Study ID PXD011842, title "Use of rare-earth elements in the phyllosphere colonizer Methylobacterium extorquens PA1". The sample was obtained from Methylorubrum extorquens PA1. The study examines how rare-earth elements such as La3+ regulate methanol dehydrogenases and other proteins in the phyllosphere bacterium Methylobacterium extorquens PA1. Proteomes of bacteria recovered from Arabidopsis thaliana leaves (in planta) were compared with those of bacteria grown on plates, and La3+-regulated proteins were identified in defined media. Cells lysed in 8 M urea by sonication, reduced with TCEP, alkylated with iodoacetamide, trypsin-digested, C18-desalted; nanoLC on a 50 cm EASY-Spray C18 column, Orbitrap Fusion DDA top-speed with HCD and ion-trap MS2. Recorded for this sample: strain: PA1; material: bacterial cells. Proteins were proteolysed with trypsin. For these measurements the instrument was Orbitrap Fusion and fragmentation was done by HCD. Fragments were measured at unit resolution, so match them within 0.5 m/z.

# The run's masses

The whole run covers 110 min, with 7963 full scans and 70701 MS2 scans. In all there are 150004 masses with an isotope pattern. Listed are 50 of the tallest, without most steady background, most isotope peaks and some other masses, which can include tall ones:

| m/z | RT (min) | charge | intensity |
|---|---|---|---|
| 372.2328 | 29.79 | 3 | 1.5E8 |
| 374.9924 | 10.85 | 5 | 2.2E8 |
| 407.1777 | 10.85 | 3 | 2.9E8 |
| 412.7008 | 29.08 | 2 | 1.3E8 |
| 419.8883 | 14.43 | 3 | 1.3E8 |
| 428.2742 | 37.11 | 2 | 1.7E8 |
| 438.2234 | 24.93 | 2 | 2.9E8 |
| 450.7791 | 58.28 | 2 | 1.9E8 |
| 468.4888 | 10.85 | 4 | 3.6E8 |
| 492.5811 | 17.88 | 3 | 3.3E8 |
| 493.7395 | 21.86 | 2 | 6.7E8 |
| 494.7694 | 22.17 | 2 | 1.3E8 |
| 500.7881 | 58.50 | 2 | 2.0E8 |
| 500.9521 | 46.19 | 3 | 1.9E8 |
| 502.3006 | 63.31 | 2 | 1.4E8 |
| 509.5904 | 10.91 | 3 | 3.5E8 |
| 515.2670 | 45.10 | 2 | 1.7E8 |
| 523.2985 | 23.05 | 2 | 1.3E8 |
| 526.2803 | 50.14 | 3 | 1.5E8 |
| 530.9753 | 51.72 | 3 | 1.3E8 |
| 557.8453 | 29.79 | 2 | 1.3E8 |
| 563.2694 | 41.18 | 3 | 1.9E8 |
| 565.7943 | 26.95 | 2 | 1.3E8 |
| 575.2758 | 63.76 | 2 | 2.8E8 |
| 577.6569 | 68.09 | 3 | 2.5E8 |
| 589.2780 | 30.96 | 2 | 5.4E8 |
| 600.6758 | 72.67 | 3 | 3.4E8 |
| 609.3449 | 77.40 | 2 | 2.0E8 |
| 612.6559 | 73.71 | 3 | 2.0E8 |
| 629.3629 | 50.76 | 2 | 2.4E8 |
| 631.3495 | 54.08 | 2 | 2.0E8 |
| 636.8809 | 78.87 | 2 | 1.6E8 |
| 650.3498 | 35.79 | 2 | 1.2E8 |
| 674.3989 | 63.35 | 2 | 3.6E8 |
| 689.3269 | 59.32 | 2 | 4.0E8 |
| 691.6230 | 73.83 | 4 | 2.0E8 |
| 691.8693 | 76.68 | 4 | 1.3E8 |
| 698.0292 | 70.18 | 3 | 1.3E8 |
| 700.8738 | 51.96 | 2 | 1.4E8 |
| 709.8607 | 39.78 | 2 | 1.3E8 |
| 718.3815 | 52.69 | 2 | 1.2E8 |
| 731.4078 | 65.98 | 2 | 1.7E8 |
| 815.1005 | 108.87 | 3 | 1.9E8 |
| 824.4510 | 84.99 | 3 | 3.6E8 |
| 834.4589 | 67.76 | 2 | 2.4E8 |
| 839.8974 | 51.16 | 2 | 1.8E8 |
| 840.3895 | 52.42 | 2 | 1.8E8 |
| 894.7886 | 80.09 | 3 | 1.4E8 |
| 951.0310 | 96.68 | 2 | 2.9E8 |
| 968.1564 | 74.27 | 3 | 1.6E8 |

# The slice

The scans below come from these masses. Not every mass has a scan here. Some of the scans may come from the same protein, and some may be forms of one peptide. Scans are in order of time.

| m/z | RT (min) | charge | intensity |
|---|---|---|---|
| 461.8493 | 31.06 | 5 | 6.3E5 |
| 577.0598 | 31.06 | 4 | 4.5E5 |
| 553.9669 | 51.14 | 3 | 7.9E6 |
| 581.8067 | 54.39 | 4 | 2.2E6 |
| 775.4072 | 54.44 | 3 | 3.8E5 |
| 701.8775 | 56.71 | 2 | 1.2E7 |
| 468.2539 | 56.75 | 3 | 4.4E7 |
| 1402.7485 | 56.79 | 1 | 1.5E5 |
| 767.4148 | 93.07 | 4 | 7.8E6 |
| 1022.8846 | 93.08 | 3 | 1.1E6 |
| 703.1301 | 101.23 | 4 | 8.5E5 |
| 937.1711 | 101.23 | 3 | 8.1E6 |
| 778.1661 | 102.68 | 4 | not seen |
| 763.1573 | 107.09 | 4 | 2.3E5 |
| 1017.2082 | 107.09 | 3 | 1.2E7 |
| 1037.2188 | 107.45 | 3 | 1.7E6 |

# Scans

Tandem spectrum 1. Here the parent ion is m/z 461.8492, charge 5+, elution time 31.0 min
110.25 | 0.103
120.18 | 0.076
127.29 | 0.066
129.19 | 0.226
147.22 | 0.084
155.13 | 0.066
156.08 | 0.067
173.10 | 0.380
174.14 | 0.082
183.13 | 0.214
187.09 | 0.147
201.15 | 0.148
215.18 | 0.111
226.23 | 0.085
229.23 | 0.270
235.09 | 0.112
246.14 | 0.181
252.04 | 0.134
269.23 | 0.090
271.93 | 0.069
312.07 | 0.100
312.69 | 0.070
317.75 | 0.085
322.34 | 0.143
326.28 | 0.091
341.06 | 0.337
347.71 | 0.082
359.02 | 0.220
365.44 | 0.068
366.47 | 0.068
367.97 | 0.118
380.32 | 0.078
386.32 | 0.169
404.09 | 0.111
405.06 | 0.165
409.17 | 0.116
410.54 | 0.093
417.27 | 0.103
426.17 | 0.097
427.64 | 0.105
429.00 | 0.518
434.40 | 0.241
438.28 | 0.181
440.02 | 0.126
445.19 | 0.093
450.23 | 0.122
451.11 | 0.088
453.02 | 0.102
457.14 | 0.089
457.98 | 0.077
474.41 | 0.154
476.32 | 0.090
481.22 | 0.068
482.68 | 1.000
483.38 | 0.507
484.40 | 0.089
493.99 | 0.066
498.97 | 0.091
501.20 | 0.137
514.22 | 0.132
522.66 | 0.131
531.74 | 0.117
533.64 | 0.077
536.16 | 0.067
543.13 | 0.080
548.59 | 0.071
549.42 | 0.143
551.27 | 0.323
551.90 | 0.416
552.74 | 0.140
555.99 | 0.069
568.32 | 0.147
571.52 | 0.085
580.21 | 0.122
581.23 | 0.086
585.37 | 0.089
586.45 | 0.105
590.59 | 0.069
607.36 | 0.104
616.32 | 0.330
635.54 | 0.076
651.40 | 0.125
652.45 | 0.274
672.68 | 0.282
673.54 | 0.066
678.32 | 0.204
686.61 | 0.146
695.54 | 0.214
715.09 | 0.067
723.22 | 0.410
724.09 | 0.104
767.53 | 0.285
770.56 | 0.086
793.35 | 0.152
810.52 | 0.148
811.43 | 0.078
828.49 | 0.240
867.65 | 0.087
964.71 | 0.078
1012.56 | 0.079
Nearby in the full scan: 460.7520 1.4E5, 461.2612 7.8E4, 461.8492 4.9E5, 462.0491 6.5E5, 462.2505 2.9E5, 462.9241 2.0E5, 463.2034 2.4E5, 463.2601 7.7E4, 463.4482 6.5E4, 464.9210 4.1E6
Annotated peaks: 386.32 [y3], 867.65 [y7], 964.71 [y8], 551.27 [y9(2+)], 616.32 [y10(2+)], 672.68 [y11(2+)], 723.22 [y12(2+)], 201.15 [b2], 580.21 [b5], 651.40 [b6], 326.28 [b6(2+)], 183.13 [b2-H2O], 173.10 [a2], 482.68 [y12(3+) or y8(2+)], 770.56 [y6 or y13-H2O(2+)], 110.25 [immonium H]
Leading candidate: SLNHQAPLTIEHPPVERNPR, probability 99%
Protein: Lipoprotein (TK0001_5748, A0A2N9AYB6, Methylorubrum extorquens)

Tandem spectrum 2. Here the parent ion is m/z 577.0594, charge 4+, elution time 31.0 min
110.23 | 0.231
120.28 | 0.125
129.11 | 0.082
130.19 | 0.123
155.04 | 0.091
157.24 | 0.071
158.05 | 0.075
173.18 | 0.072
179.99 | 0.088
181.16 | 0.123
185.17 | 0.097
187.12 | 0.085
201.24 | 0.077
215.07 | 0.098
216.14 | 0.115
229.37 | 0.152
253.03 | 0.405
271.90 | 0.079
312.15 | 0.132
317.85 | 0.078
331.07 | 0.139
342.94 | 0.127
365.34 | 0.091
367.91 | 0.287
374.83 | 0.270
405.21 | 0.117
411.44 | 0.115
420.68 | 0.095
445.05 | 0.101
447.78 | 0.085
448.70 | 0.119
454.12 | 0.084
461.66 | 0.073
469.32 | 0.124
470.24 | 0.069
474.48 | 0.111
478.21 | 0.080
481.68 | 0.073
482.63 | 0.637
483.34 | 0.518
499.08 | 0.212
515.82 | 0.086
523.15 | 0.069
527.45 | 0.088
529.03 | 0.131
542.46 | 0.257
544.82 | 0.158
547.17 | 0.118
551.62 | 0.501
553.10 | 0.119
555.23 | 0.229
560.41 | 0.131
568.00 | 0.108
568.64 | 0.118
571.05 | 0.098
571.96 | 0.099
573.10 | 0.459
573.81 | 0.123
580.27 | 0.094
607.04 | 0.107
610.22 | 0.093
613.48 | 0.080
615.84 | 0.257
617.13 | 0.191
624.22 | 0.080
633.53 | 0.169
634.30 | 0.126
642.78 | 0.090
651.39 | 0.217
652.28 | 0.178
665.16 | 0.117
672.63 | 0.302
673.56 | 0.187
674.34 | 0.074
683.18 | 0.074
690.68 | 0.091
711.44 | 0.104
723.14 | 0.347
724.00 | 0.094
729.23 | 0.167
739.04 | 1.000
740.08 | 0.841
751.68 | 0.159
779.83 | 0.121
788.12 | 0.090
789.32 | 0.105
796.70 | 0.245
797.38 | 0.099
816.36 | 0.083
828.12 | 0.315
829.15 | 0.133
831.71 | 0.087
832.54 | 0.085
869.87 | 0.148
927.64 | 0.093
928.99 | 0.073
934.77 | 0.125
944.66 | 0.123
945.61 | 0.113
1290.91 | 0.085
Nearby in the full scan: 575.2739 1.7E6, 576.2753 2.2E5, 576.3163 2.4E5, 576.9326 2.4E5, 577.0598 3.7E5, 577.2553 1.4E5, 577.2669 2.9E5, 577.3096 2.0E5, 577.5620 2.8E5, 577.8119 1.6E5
The same neutral mass as scan 1, in a different charge state and at about the same time. The peaks in common include that scan's b2, b5, b6, y9(2+), y10(2+), y11(2+) and y12(2+).
Annotated peaks: 542.46 [y4], 271.90 [y4(2+)], 551.62 [y9(2+)], 615.84 [y10(2+)], 672.63 [y11(2+)], 723.14 [y12(2+)], 828.12 [y14(2+)], 927.64 [y16(2+)], 201.24 [b2], 580.27 [b5], 651.39 [b6], 374.83 [b7(2+)], 481.68 [b9(2+)], 157.24 [y1-H2O], 173.18 [a2], 482.63 [y12(3+) or y8(2+)], 110.23 [immonium H]
Leading candidate: SLNHQAPLTIEHPPVERNPR, probability 99%
Protein: Lipoprotein (TK0001_5748, A0A2N9AYB6, Methylorubrum extorquens)

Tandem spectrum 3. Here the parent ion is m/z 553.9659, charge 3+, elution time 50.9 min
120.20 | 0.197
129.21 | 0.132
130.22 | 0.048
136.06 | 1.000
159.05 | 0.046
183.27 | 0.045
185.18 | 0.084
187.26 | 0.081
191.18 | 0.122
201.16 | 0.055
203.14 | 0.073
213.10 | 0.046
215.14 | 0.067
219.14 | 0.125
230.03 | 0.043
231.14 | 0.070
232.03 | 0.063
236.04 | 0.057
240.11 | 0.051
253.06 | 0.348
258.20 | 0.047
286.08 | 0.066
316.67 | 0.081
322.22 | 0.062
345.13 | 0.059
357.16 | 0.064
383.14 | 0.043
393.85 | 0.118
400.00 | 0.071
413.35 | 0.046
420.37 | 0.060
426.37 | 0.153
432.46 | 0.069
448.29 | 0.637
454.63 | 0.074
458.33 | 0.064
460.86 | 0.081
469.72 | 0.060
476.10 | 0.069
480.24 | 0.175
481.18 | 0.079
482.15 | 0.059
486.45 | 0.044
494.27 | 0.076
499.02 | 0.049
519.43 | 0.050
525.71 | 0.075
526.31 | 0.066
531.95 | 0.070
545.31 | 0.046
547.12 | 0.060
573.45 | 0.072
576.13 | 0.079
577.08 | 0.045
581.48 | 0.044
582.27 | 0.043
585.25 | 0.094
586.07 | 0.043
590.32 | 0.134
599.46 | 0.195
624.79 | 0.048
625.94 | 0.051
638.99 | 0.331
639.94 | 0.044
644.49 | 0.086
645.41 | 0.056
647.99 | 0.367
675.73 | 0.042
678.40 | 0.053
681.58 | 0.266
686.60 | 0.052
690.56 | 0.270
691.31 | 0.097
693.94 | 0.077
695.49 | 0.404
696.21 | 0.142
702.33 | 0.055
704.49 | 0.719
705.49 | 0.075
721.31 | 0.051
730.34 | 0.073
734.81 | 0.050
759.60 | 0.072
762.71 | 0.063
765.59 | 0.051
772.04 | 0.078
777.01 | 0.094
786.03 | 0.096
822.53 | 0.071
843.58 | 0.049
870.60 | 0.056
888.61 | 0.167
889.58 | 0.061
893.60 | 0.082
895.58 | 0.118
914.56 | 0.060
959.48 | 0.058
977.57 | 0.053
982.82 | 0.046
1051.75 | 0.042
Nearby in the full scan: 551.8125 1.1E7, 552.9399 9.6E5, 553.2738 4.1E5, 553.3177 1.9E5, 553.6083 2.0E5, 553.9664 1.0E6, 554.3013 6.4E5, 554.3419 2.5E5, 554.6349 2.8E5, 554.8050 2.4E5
Annotated peaks: 253.06 [y2], 258.20 [b2], 357.16 [b3], 494.27 [b4], 678.40 [b6], 599.46 [b10(2+)], 647.99 [b11(2+)], 704.49 [b12(2+)], 786.03 [b13(2+)], 590.32 [b10-H2O(2+)], 638.99 [b11-H2O(2+)], 695.49 [b12-H2O(2+)], 777.01 [b13-H2O(2+)], 120.20 [immonium F], 136.06 [immonium Y]
Leading candidate: EKVHALTDRFPIYA, probability 99%
Protein: Serine hydroxymethyltransferase (glyA, A9VYW6, Methylorubrum extorquens)

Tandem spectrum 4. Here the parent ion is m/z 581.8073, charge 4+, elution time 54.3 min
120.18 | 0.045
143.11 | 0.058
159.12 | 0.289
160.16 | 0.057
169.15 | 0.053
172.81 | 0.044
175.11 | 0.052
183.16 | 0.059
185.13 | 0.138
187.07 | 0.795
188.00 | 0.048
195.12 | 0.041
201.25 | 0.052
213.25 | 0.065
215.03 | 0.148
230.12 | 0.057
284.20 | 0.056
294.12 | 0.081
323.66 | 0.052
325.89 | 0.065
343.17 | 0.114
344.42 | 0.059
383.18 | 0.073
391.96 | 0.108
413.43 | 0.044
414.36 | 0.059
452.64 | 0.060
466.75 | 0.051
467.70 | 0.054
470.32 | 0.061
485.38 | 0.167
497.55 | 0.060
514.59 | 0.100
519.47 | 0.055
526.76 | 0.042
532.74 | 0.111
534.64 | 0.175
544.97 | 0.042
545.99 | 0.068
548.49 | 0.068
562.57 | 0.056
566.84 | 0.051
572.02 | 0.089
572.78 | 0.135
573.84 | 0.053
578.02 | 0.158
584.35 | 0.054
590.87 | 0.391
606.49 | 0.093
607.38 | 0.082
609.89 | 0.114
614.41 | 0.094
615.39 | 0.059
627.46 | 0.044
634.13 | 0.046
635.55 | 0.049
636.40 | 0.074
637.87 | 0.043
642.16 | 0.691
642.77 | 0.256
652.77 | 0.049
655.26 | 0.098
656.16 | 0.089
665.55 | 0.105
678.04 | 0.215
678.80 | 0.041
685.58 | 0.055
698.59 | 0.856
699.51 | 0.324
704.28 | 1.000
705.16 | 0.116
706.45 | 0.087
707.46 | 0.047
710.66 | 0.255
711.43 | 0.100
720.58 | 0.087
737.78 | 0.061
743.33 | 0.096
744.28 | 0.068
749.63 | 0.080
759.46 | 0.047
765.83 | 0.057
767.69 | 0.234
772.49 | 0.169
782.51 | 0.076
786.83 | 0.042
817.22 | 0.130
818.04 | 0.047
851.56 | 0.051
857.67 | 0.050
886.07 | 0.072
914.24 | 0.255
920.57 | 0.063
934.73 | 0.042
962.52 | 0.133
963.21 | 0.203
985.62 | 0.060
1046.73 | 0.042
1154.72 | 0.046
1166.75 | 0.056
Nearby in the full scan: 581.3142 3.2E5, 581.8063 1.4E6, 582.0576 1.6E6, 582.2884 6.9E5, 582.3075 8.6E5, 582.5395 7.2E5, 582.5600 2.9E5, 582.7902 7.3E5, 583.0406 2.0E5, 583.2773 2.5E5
Annotated peaks: 175.11 [y1], 343.17 [y3], 414.36 [y4], 485.38 [y5], 614.41 [y6], 782.51 [y8], 391.96 [y8(2+)], 710.66 [y13(2+)], 767.69 [y14(2+)], 817.22 [y15(2+)], 590.87 [y16(3+)], 914.24 [y17(2+)], 609.89 [y17(3+)], 962.52 [y18(2+)], 642.16 [y18(3+)], 704.28 [y19(3+)], 215.03 [b2], 920.57 [b16(2+)], 383.18 [b3-H2O], 187.07 [a2], 159.12 [immonium W]
Leading candidate: TLWPGHVNPRPTWPAEAAPAR, probability 99%
Protein: Lipoprotein (TK0001_5748, A0A2N9AYB6, Methylorubrum extorquens)

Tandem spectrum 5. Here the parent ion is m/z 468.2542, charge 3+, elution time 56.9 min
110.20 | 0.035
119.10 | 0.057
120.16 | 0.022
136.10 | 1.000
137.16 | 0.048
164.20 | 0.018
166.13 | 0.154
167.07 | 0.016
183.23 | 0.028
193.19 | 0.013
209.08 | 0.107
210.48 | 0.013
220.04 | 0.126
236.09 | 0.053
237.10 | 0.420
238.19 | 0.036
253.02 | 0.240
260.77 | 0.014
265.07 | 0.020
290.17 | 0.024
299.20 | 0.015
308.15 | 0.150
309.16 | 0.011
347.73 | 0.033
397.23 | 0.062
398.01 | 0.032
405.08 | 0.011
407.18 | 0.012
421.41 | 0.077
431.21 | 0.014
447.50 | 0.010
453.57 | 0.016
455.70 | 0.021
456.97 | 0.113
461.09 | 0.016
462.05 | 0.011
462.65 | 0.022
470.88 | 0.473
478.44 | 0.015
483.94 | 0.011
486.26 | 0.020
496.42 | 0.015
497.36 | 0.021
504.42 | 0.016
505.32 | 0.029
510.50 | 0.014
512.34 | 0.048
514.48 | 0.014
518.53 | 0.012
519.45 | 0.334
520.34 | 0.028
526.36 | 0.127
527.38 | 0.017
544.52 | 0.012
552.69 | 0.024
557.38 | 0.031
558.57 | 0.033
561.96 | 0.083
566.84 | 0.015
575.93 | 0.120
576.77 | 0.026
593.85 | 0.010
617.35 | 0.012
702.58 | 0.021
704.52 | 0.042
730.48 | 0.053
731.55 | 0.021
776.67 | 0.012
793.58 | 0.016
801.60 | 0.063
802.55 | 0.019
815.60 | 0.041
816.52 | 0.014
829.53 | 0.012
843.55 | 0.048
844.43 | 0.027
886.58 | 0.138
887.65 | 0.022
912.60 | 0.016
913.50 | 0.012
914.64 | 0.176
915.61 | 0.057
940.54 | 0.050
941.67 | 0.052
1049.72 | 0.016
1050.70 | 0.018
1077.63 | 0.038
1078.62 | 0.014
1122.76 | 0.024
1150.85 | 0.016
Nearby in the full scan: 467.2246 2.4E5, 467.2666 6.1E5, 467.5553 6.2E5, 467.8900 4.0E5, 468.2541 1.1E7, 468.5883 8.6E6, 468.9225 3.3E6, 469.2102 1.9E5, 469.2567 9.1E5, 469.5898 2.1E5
Relative to scan 3, this peptide measures about 257.14 Da lighter. The peaks in common include that scan's y2. Moved by the same mass, divided by the ion's charge: scan 3's b4 to 237.10 (b2 here), b6 to 421.41 (b4 here), b10(2+) to 470.88 (b8(2+) here), b11(2+) to 519.45 (b9(2+) here), b12(2+) to 575.93 (b10(2+) here).
Annotated peaks: 253.02 [y2], 237.10 [b2], 119.10 [b2(2+)], 308.15 [b3], 421.41 [b4], 397.23 [b7(2+)], 940.54 [b8], 470.88 [b8(2+)], 519.45 [b9(2+)], 575.93 [b10(2+)], 220.04 [b2-NH3], 290.17 [b3-H2O], 209.08 [a2], 110.20 [immonium H], 136.10 [immonium Y]
Leading candidate: VHALTDRFPIYA, probability 99%
Protein: Serine hydroxymethyltransferase (glyA, A9VYW6, Methylorubrum extorquens)

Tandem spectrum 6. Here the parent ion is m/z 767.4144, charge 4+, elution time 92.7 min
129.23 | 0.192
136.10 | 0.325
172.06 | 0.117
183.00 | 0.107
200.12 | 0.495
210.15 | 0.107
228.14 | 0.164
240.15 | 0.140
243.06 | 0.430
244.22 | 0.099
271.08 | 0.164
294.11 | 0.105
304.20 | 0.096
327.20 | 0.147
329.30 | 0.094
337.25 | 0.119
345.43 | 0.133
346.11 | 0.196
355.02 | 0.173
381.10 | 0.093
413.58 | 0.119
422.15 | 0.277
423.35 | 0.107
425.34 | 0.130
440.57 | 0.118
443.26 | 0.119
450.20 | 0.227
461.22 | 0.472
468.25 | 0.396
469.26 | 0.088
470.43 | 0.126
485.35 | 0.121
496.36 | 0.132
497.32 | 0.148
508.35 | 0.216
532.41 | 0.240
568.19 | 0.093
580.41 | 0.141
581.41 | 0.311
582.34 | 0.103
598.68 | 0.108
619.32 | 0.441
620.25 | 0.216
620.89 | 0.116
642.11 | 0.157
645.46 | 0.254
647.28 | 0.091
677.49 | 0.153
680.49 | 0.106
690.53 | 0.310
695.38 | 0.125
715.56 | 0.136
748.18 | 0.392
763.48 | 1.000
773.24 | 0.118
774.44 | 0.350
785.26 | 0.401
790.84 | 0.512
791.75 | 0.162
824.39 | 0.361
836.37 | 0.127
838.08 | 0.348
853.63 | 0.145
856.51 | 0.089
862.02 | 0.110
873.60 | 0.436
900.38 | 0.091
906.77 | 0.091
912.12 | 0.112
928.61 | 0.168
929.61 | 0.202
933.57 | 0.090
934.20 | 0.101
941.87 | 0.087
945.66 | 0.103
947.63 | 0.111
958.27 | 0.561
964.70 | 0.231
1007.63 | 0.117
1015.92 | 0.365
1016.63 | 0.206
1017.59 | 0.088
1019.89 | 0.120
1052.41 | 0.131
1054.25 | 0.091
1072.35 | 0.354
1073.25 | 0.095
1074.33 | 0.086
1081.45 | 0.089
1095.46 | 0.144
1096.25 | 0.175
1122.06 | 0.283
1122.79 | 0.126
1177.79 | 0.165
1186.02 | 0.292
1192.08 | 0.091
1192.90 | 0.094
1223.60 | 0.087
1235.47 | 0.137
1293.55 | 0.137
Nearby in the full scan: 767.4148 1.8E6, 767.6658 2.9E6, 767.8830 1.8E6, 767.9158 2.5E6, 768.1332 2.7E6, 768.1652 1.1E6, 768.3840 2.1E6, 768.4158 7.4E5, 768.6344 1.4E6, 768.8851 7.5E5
Annotated peaks: 645.46 [y6], 774.44 [y7], 873.60 [y8], 773.24 [y16(2+)], 929.61 [y19(2+)], 958.27 [y20(2+)], 1072.35 [y22(2+)], 748.18 [y23(3+)], 1186.02 [y24(2+)], 790.84 [y24(3+)], 1235.47 [y25(2+)], 228.14 [b2], 485.35 [b5], 912.12 [b18(2+)], 856.51 [y8-NH3], 210.15 [b2-H2O], 580.41 [b6-H2O], 581.41 [b6-NH3], 200.12 [a2], 680.49 [b7-NH3 or y14(2+)], 1015.92 [y21(2+) or y10], 582.34 [b6-NH3 M+1]
Leading candidate: QVGSLIVQVLDGIAEKGDGGDAAVEAAVKEK, probability 99%
Protein: Serine hydroxymethyltransferase (glyA, A9VYW6, Methylorubrum extorquens)

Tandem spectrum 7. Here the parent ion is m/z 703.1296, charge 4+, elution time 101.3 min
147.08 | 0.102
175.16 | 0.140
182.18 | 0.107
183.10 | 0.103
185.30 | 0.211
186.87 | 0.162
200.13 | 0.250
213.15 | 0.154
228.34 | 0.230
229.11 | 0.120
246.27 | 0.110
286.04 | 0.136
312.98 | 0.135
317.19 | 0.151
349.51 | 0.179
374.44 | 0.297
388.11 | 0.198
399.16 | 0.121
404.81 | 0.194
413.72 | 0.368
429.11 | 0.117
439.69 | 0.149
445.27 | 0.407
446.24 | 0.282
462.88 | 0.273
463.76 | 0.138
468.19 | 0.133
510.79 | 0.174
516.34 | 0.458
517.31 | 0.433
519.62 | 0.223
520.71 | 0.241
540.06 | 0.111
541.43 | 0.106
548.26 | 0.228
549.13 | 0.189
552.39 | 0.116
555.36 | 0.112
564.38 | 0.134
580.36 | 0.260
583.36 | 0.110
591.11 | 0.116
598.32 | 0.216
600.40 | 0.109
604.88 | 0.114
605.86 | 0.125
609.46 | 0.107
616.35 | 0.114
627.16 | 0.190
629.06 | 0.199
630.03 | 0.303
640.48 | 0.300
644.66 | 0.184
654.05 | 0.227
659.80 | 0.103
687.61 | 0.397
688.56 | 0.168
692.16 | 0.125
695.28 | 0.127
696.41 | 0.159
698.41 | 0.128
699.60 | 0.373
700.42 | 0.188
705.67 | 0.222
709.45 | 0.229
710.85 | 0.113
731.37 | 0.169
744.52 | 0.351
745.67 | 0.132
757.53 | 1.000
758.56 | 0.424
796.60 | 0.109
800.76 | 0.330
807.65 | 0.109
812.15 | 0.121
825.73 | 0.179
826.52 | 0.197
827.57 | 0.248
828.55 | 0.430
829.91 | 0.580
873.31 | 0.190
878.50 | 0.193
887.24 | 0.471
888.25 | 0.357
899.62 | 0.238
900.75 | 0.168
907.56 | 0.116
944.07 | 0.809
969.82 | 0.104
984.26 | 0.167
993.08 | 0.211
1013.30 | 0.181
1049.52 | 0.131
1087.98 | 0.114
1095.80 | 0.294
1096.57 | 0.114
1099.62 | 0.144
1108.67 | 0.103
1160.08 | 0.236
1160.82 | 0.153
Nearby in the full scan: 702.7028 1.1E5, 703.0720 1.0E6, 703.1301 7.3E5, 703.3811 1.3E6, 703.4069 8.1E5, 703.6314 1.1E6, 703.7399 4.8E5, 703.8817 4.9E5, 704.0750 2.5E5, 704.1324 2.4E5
Relative to scan 6, the neutral mass is about 257.14 Da lighter. Shifted by that mass, divided by the ion's charge: scan 6's y8 to 616.35 (y6 here), y16(2+) to 644.66 (y14(2+) here), y19(2+) to 800.76 (y17(2+) here), y20(2+) to 829.91 (y18(2+) here).
Annotated peaks: 147.08 [y1], 246.27 [y2], 317.19 [y3], 616.35 [y6], 687.61 [y7], 644.66 [y14(2+)], 744.52 [y16(2+)], 800.76 [y17(2+)], 829.91 [y18(2+)], 887.24 [y19(2+)], 993.08 [y21(2+)], 200.13 [a2], 228.34 [b2 or y2-H2O], 580.36 [b6-H2O or y13(2+)], 688.56 [y7 M+1]
Leading candidate: QVGSLIVQVLDGIAEKGDGGDAAVEAAVK, probability 99%
Protein: Serine hydroxymethyltransferase (glyA, A9VYW6, Methylorubrum extorquens)

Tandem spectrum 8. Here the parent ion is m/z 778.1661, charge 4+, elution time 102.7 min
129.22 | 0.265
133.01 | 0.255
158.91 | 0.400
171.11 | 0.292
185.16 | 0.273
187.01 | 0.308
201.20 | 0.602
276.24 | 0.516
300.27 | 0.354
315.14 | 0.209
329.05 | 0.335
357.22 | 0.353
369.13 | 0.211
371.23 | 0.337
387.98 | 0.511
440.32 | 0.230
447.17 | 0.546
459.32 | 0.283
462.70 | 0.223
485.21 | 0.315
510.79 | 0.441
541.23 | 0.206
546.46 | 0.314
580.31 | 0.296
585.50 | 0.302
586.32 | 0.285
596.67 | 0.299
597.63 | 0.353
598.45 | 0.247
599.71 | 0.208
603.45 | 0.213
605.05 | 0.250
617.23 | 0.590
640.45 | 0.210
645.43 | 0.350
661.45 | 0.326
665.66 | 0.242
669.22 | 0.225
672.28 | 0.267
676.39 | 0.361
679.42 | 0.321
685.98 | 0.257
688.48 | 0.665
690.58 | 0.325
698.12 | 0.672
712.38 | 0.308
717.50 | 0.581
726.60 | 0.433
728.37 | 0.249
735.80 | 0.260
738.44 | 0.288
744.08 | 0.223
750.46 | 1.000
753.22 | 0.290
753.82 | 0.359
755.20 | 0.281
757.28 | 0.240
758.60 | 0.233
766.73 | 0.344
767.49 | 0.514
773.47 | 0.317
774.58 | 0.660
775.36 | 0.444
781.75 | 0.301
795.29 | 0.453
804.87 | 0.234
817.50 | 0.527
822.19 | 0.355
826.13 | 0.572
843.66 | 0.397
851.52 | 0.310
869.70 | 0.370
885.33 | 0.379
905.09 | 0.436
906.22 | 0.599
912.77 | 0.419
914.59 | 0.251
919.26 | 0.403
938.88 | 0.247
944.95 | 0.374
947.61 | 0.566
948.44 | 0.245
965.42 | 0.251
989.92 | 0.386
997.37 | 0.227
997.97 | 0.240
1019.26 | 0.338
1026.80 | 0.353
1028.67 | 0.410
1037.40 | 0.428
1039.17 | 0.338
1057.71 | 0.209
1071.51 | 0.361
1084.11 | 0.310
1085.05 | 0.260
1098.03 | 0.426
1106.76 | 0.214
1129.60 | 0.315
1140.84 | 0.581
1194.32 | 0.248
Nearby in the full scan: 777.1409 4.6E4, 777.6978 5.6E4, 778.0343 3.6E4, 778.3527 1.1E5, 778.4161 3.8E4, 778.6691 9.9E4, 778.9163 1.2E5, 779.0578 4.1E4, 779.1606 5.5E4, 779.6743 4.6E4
Annotated peaks: 276.24 [y2], 447.17 [y3], 546.46 [y4], 617.23 [y5], 688.48 [y6], 817.50 [y7], 485.21 [b5], 826.13 [b16(2+)], 1026.80 [b21(2+)], 1098.03 [b23(2+)], 580.31 [b6-H2O], 1037.40 [y21(2+) or b10]
Leading candidate: QVGSLIVQVLDGIAEKGDGGDAAVEAAVK[Carbamyl]EK, probability 30%; or QVGSLIVQVLDGIAEKGDGGDAAVEAAVKEK[Carbamyl], probability 5%
The doubt is over which residue is modified.
Protein: Serine hydroxymethyltransferase (glyA, A9VYW6, Methylorubrum extorquens), if the peptide is right

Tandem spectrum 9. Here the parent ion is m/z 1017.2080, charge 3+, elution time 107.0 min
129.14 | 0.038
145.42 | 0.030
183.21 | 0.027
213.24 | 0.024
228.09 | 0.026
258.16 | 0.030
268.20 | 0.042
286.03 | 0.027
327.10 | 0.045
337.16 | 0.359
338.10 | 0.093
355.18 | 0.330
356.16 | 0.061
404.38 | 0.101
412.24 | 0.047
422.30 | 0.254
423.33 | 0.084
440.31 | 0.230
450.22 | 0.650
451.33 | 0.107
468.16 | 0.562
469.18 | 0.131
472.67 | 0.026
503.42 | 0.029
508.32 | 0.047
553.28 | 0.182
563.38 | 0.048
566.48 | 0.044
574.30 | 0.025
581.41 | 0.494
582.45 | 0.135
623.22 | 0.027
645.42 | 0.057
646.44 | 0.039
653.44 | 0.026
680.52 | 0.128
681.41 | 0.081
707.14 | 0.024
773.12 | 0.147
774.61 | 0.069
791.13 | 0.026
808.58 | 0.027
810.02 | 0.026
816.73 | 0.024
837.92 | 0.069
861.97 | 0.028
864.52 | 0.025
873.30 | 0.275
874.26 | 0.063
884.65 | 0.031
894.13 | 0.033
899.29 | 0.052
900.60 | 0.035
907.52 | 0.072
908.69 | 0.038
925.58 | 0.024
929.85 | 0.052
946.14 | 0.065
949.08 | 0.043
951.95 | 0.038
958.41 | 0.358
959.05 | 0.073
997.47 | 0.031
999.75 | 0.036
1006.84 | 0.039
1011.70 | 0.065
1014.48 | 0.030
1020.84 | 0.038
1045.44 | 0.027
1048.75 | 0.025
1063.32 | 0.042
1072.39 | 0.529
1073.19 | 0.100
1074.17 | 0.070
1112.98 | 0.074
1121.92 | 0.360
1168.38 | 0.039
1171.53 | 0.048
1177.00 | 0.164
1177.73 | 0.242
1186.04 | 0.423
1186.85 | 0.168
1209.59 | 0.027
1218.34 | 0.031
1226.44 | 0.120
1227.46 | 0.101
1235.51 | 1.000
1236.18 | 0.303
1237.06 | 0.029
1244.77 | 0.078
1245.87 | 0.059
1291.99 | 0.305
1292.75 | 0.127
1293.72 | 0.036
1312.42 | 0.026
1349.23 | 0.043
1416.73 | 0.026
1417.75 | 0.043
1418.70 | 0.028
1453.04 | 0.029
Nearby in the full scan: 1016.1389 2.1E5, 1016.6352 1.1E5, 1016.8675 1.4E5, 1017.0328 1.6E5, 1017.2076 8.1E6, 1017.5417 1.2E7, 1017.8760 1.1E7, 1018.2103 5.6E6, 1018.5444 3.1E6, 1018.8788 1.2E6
Against scan 6, the neutral mass is about 17.03 Da lighter. Recurring here: that scan's y6, y7, y16(2+), y20(2+), y22(2+), y24(2+) and y25(2+). Moved by the same mass: scan 6's b5 to 468.16.
Annotated peaks: 404.38 [y3], 503.42 [y4], 574.30 [y5], 645.42 [y6], 774.61 [y7], 1244.77 [y13], 1416.73 [y15], 773.12 [y16(2+)], 958.41 [y20(2+)], 1072.39 [y22(2+)], 1121.92 [y23(2+)], 1186.04 [y24(2+)], 1235.51 [y25(2+)], 1291.99 [y26(2+)], 268.20 [b3], 355.18 [b4], 468.16 [b5], 581.41 [b6], 907.52 [b9], 129.14 [y1-H2O], 258.16 [y2-H2O], 337.16 [b4-H2O], 450.22 [b5-H2O], 563.38 [b6-H2O], 183.21 [a2], 440.31 [a5], 553.28 [a6 or y17-NH3(3+)], 680.52 [b7 or y14(2+)], 873.30 [y18(2+) or y8], 1177.00 [y24-H2O(2+) or y24-NH3(2+)], 356.16 [b4 M+1], 451.33 [b5-H2O M+1], 469.18 [b5 M+1], 582.45 [b6 M+1], 908.69 [b9 M+1], 1245.87 [y13 M+1]
Leading candidate: [Gln->pyro-Glu]-QVGSLIVQVLDGIAEKGDGGDAAVEAAVKEK, probability 99%
Protein: Serine hydroxymethyltransferase (glyA, A9VYW6, Methylorubrum extorquens)

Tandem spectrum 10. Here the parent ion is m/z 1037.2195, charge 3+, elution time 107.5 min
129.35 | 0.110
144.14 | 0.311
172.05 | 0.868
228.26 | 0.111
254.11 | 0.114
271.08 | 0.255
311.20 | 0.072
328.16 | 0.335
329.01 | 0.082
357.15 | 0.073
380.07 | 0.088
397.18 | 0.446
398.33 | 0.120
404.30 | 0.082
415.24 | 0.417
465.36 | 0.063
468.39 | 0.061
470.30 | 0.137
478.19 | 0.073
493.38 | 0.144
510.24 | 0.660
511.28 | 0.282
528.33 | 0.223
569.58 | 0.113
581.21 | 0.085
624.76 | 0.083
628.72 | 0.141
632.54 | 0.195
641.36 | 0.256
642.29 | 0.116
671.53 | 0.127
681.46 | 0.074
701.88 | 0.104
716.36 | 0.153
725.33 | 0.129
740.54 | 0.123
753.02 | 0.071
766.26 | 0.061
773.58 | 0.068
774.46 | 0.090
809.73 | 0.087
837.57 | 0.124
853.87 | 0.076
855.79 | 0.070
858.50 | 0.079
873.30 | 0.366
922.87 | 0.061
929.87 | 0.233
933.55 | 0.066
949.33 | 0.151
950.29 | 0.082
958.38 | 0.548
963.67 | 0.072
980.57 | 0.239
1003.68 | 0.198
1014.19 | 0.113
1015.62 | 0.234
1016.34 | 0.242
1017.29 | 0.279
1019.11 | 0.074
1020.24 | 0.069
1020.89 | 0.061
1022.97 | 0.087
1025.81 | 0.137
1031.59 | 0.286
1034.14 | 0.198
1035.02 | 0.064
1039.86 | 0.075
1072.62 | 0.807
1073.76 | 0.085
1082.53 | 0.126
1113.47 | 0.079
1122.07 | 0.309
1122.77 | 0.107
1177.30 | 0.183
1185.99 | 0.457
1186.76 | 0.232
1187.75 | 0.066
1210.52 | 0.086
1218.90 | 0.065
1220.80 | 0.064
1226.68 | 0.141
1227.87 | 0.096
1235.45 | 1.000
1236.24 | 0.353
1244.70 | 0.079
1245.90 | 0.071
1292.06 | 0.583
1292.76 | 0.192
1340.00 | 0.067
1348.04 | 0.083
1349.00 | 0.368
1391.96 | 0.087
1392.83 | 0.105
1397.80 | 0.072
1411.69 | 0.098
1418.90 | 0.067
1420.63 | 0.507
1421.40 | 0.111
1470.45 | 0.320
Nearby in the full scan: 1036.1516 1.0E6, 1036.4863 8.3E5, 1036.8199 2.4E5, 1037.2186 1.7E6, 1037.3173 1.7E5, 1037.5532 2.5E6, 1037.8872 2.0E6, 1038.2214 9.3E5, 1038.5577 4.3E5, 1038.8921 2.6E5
Relative to scan 6, the neutral mass is about 43.01 Da heavier. The peaks in common include that scan's y7, y19(2+), y20(2+), y24(2+) and y25(2+). Moved by the same mass, divided by the ion's charge: that scan's b2 to 271.08, b5 to 528.33, b18(2+) to 933.55.
Annotated peaks: 404.30 [y3], 774.46 [y7], 1015.62 [y10], 1244.70 [y13], 837.57 [y17(2+)], 873.30 [y18(2+)], 929.87 [y19(2+)], 958.38 [y20(2+)], 1122.07 [y23(2+)], 1185.99 [y24(2+)], 1235.45 [y25(2+)], 1292.06 [y26(2+)], 1391.96 [y28(2+)], 1420.63 [y29(2+)], 172.05 [b1], 271.08 [b2], 328.16 [b3], 415.24 [b4], 528.33 [b5], 641.36 [b6], 740.54 [b7], 933.55 [b18(2+)], 254.11 [b2-NH3], 311.20 [b3-NH3], 397.18 [b4-H2O], 510.24 [b5-H2O], 1418.90 [b14-H2O], 144.14 [a1], 1031.59 [p-H2O(3+)], 398.33 [b4-H2O M+1], 642.29 [b6 M+1], 1245.90 [y13 M+1]
Leading candidate: [Carbamyl]-QVGSLIVQVLDGIAEKGDGGDAAVEAAVKEK, probability 90%
Protein: Serine hydroxymethyltransferase (glyA, A9VYW6, Methylorubrum extorquens)

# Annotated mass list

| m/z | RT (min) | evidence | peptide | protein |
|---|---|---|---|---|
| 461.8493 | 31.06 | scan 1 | SLNHQAPLTIEHPPVERNPR | Lipoprotein (A0A2N9AYB6) |
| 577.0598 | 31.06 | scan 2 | SLNHQAPLTIEHPPVERNPR | Lipoprotein (A0A2N9AYB6) |
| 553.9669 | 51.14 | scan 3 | EKVHALTDRFPIYA | glyA |
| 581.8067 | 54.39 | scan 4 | TLWPGHVNPRPTWPAEAAPAR | Lipoprotein (A0A2N9AYB6) |
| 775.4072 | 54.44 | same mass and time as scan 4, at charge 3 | TLWPGHVNPRPTWPAEAAPAR | Lipoprotein (A0A2N9AYB6) |
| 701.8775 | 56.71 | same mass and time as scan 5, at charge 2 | VHALTDRFPIYA | glyA |
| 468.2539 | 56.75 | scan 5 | VHALTDRFPIYA | glyA |
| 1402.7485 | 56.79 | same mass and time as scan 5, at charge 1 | VHALTDRFPIYA | glyA |
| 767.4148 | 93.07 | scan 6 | QVGSLIVQVLDGIAEKGDGGDAAVEAAVKEK | glyA |
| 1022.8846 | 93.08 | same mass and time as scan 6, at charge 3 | QVGSLIVQVLDGIAEKGDGGDAAVEAAVKEK | glyA |
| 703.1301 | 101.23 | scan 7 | QVGSLIVQVLDGIAEKGDGGDAAVEAAVK | glyA |
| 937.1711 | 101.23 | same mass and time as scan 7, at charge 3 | QVGSLIVQVLDGIAEKGDGGDAAVEAAVK | glyA |
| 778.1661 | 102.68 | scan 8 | QVGSLIVQVLDGIAEKGDGGDAAVEAAVK[Carbamyl]EK (only a guess) | glyA, if the peptide is right |
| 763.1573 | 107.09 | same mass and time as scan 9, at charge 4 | [Gln->pyro-Glu]-QVGSLIVQVLDGIAEKGDGGDAAVEAAVKEK | glyA |
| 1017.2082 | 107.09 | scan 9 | [Gln->pyro-Glu]-QVGSLIVQVLDGIAEKGDGGDAAVEAAVKEK | glyA |
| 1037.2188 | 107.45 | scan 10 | [Carbamyl]-QVGSLIVQVLDGIAEKGDGGDAAVEAAVKEK | glyA |

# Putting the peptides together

- Scans 1, 2 and 4: 2 peptides of Lipoprotein (TK0001_5748, A0A2N9AYB6, Methylorubrum extorquens). These scans cover residues 47-66 and 111-131 of its 139 residues.
- Scans 3, 5, 6, 7, 9 and 10: 4 peptides of Serine hydroxymethyltransferase (glyA, A9VYW6, Methylorubrum extorquens). These scans cover residues 392-434 of its 434 residues. Scan 8 may belong here too.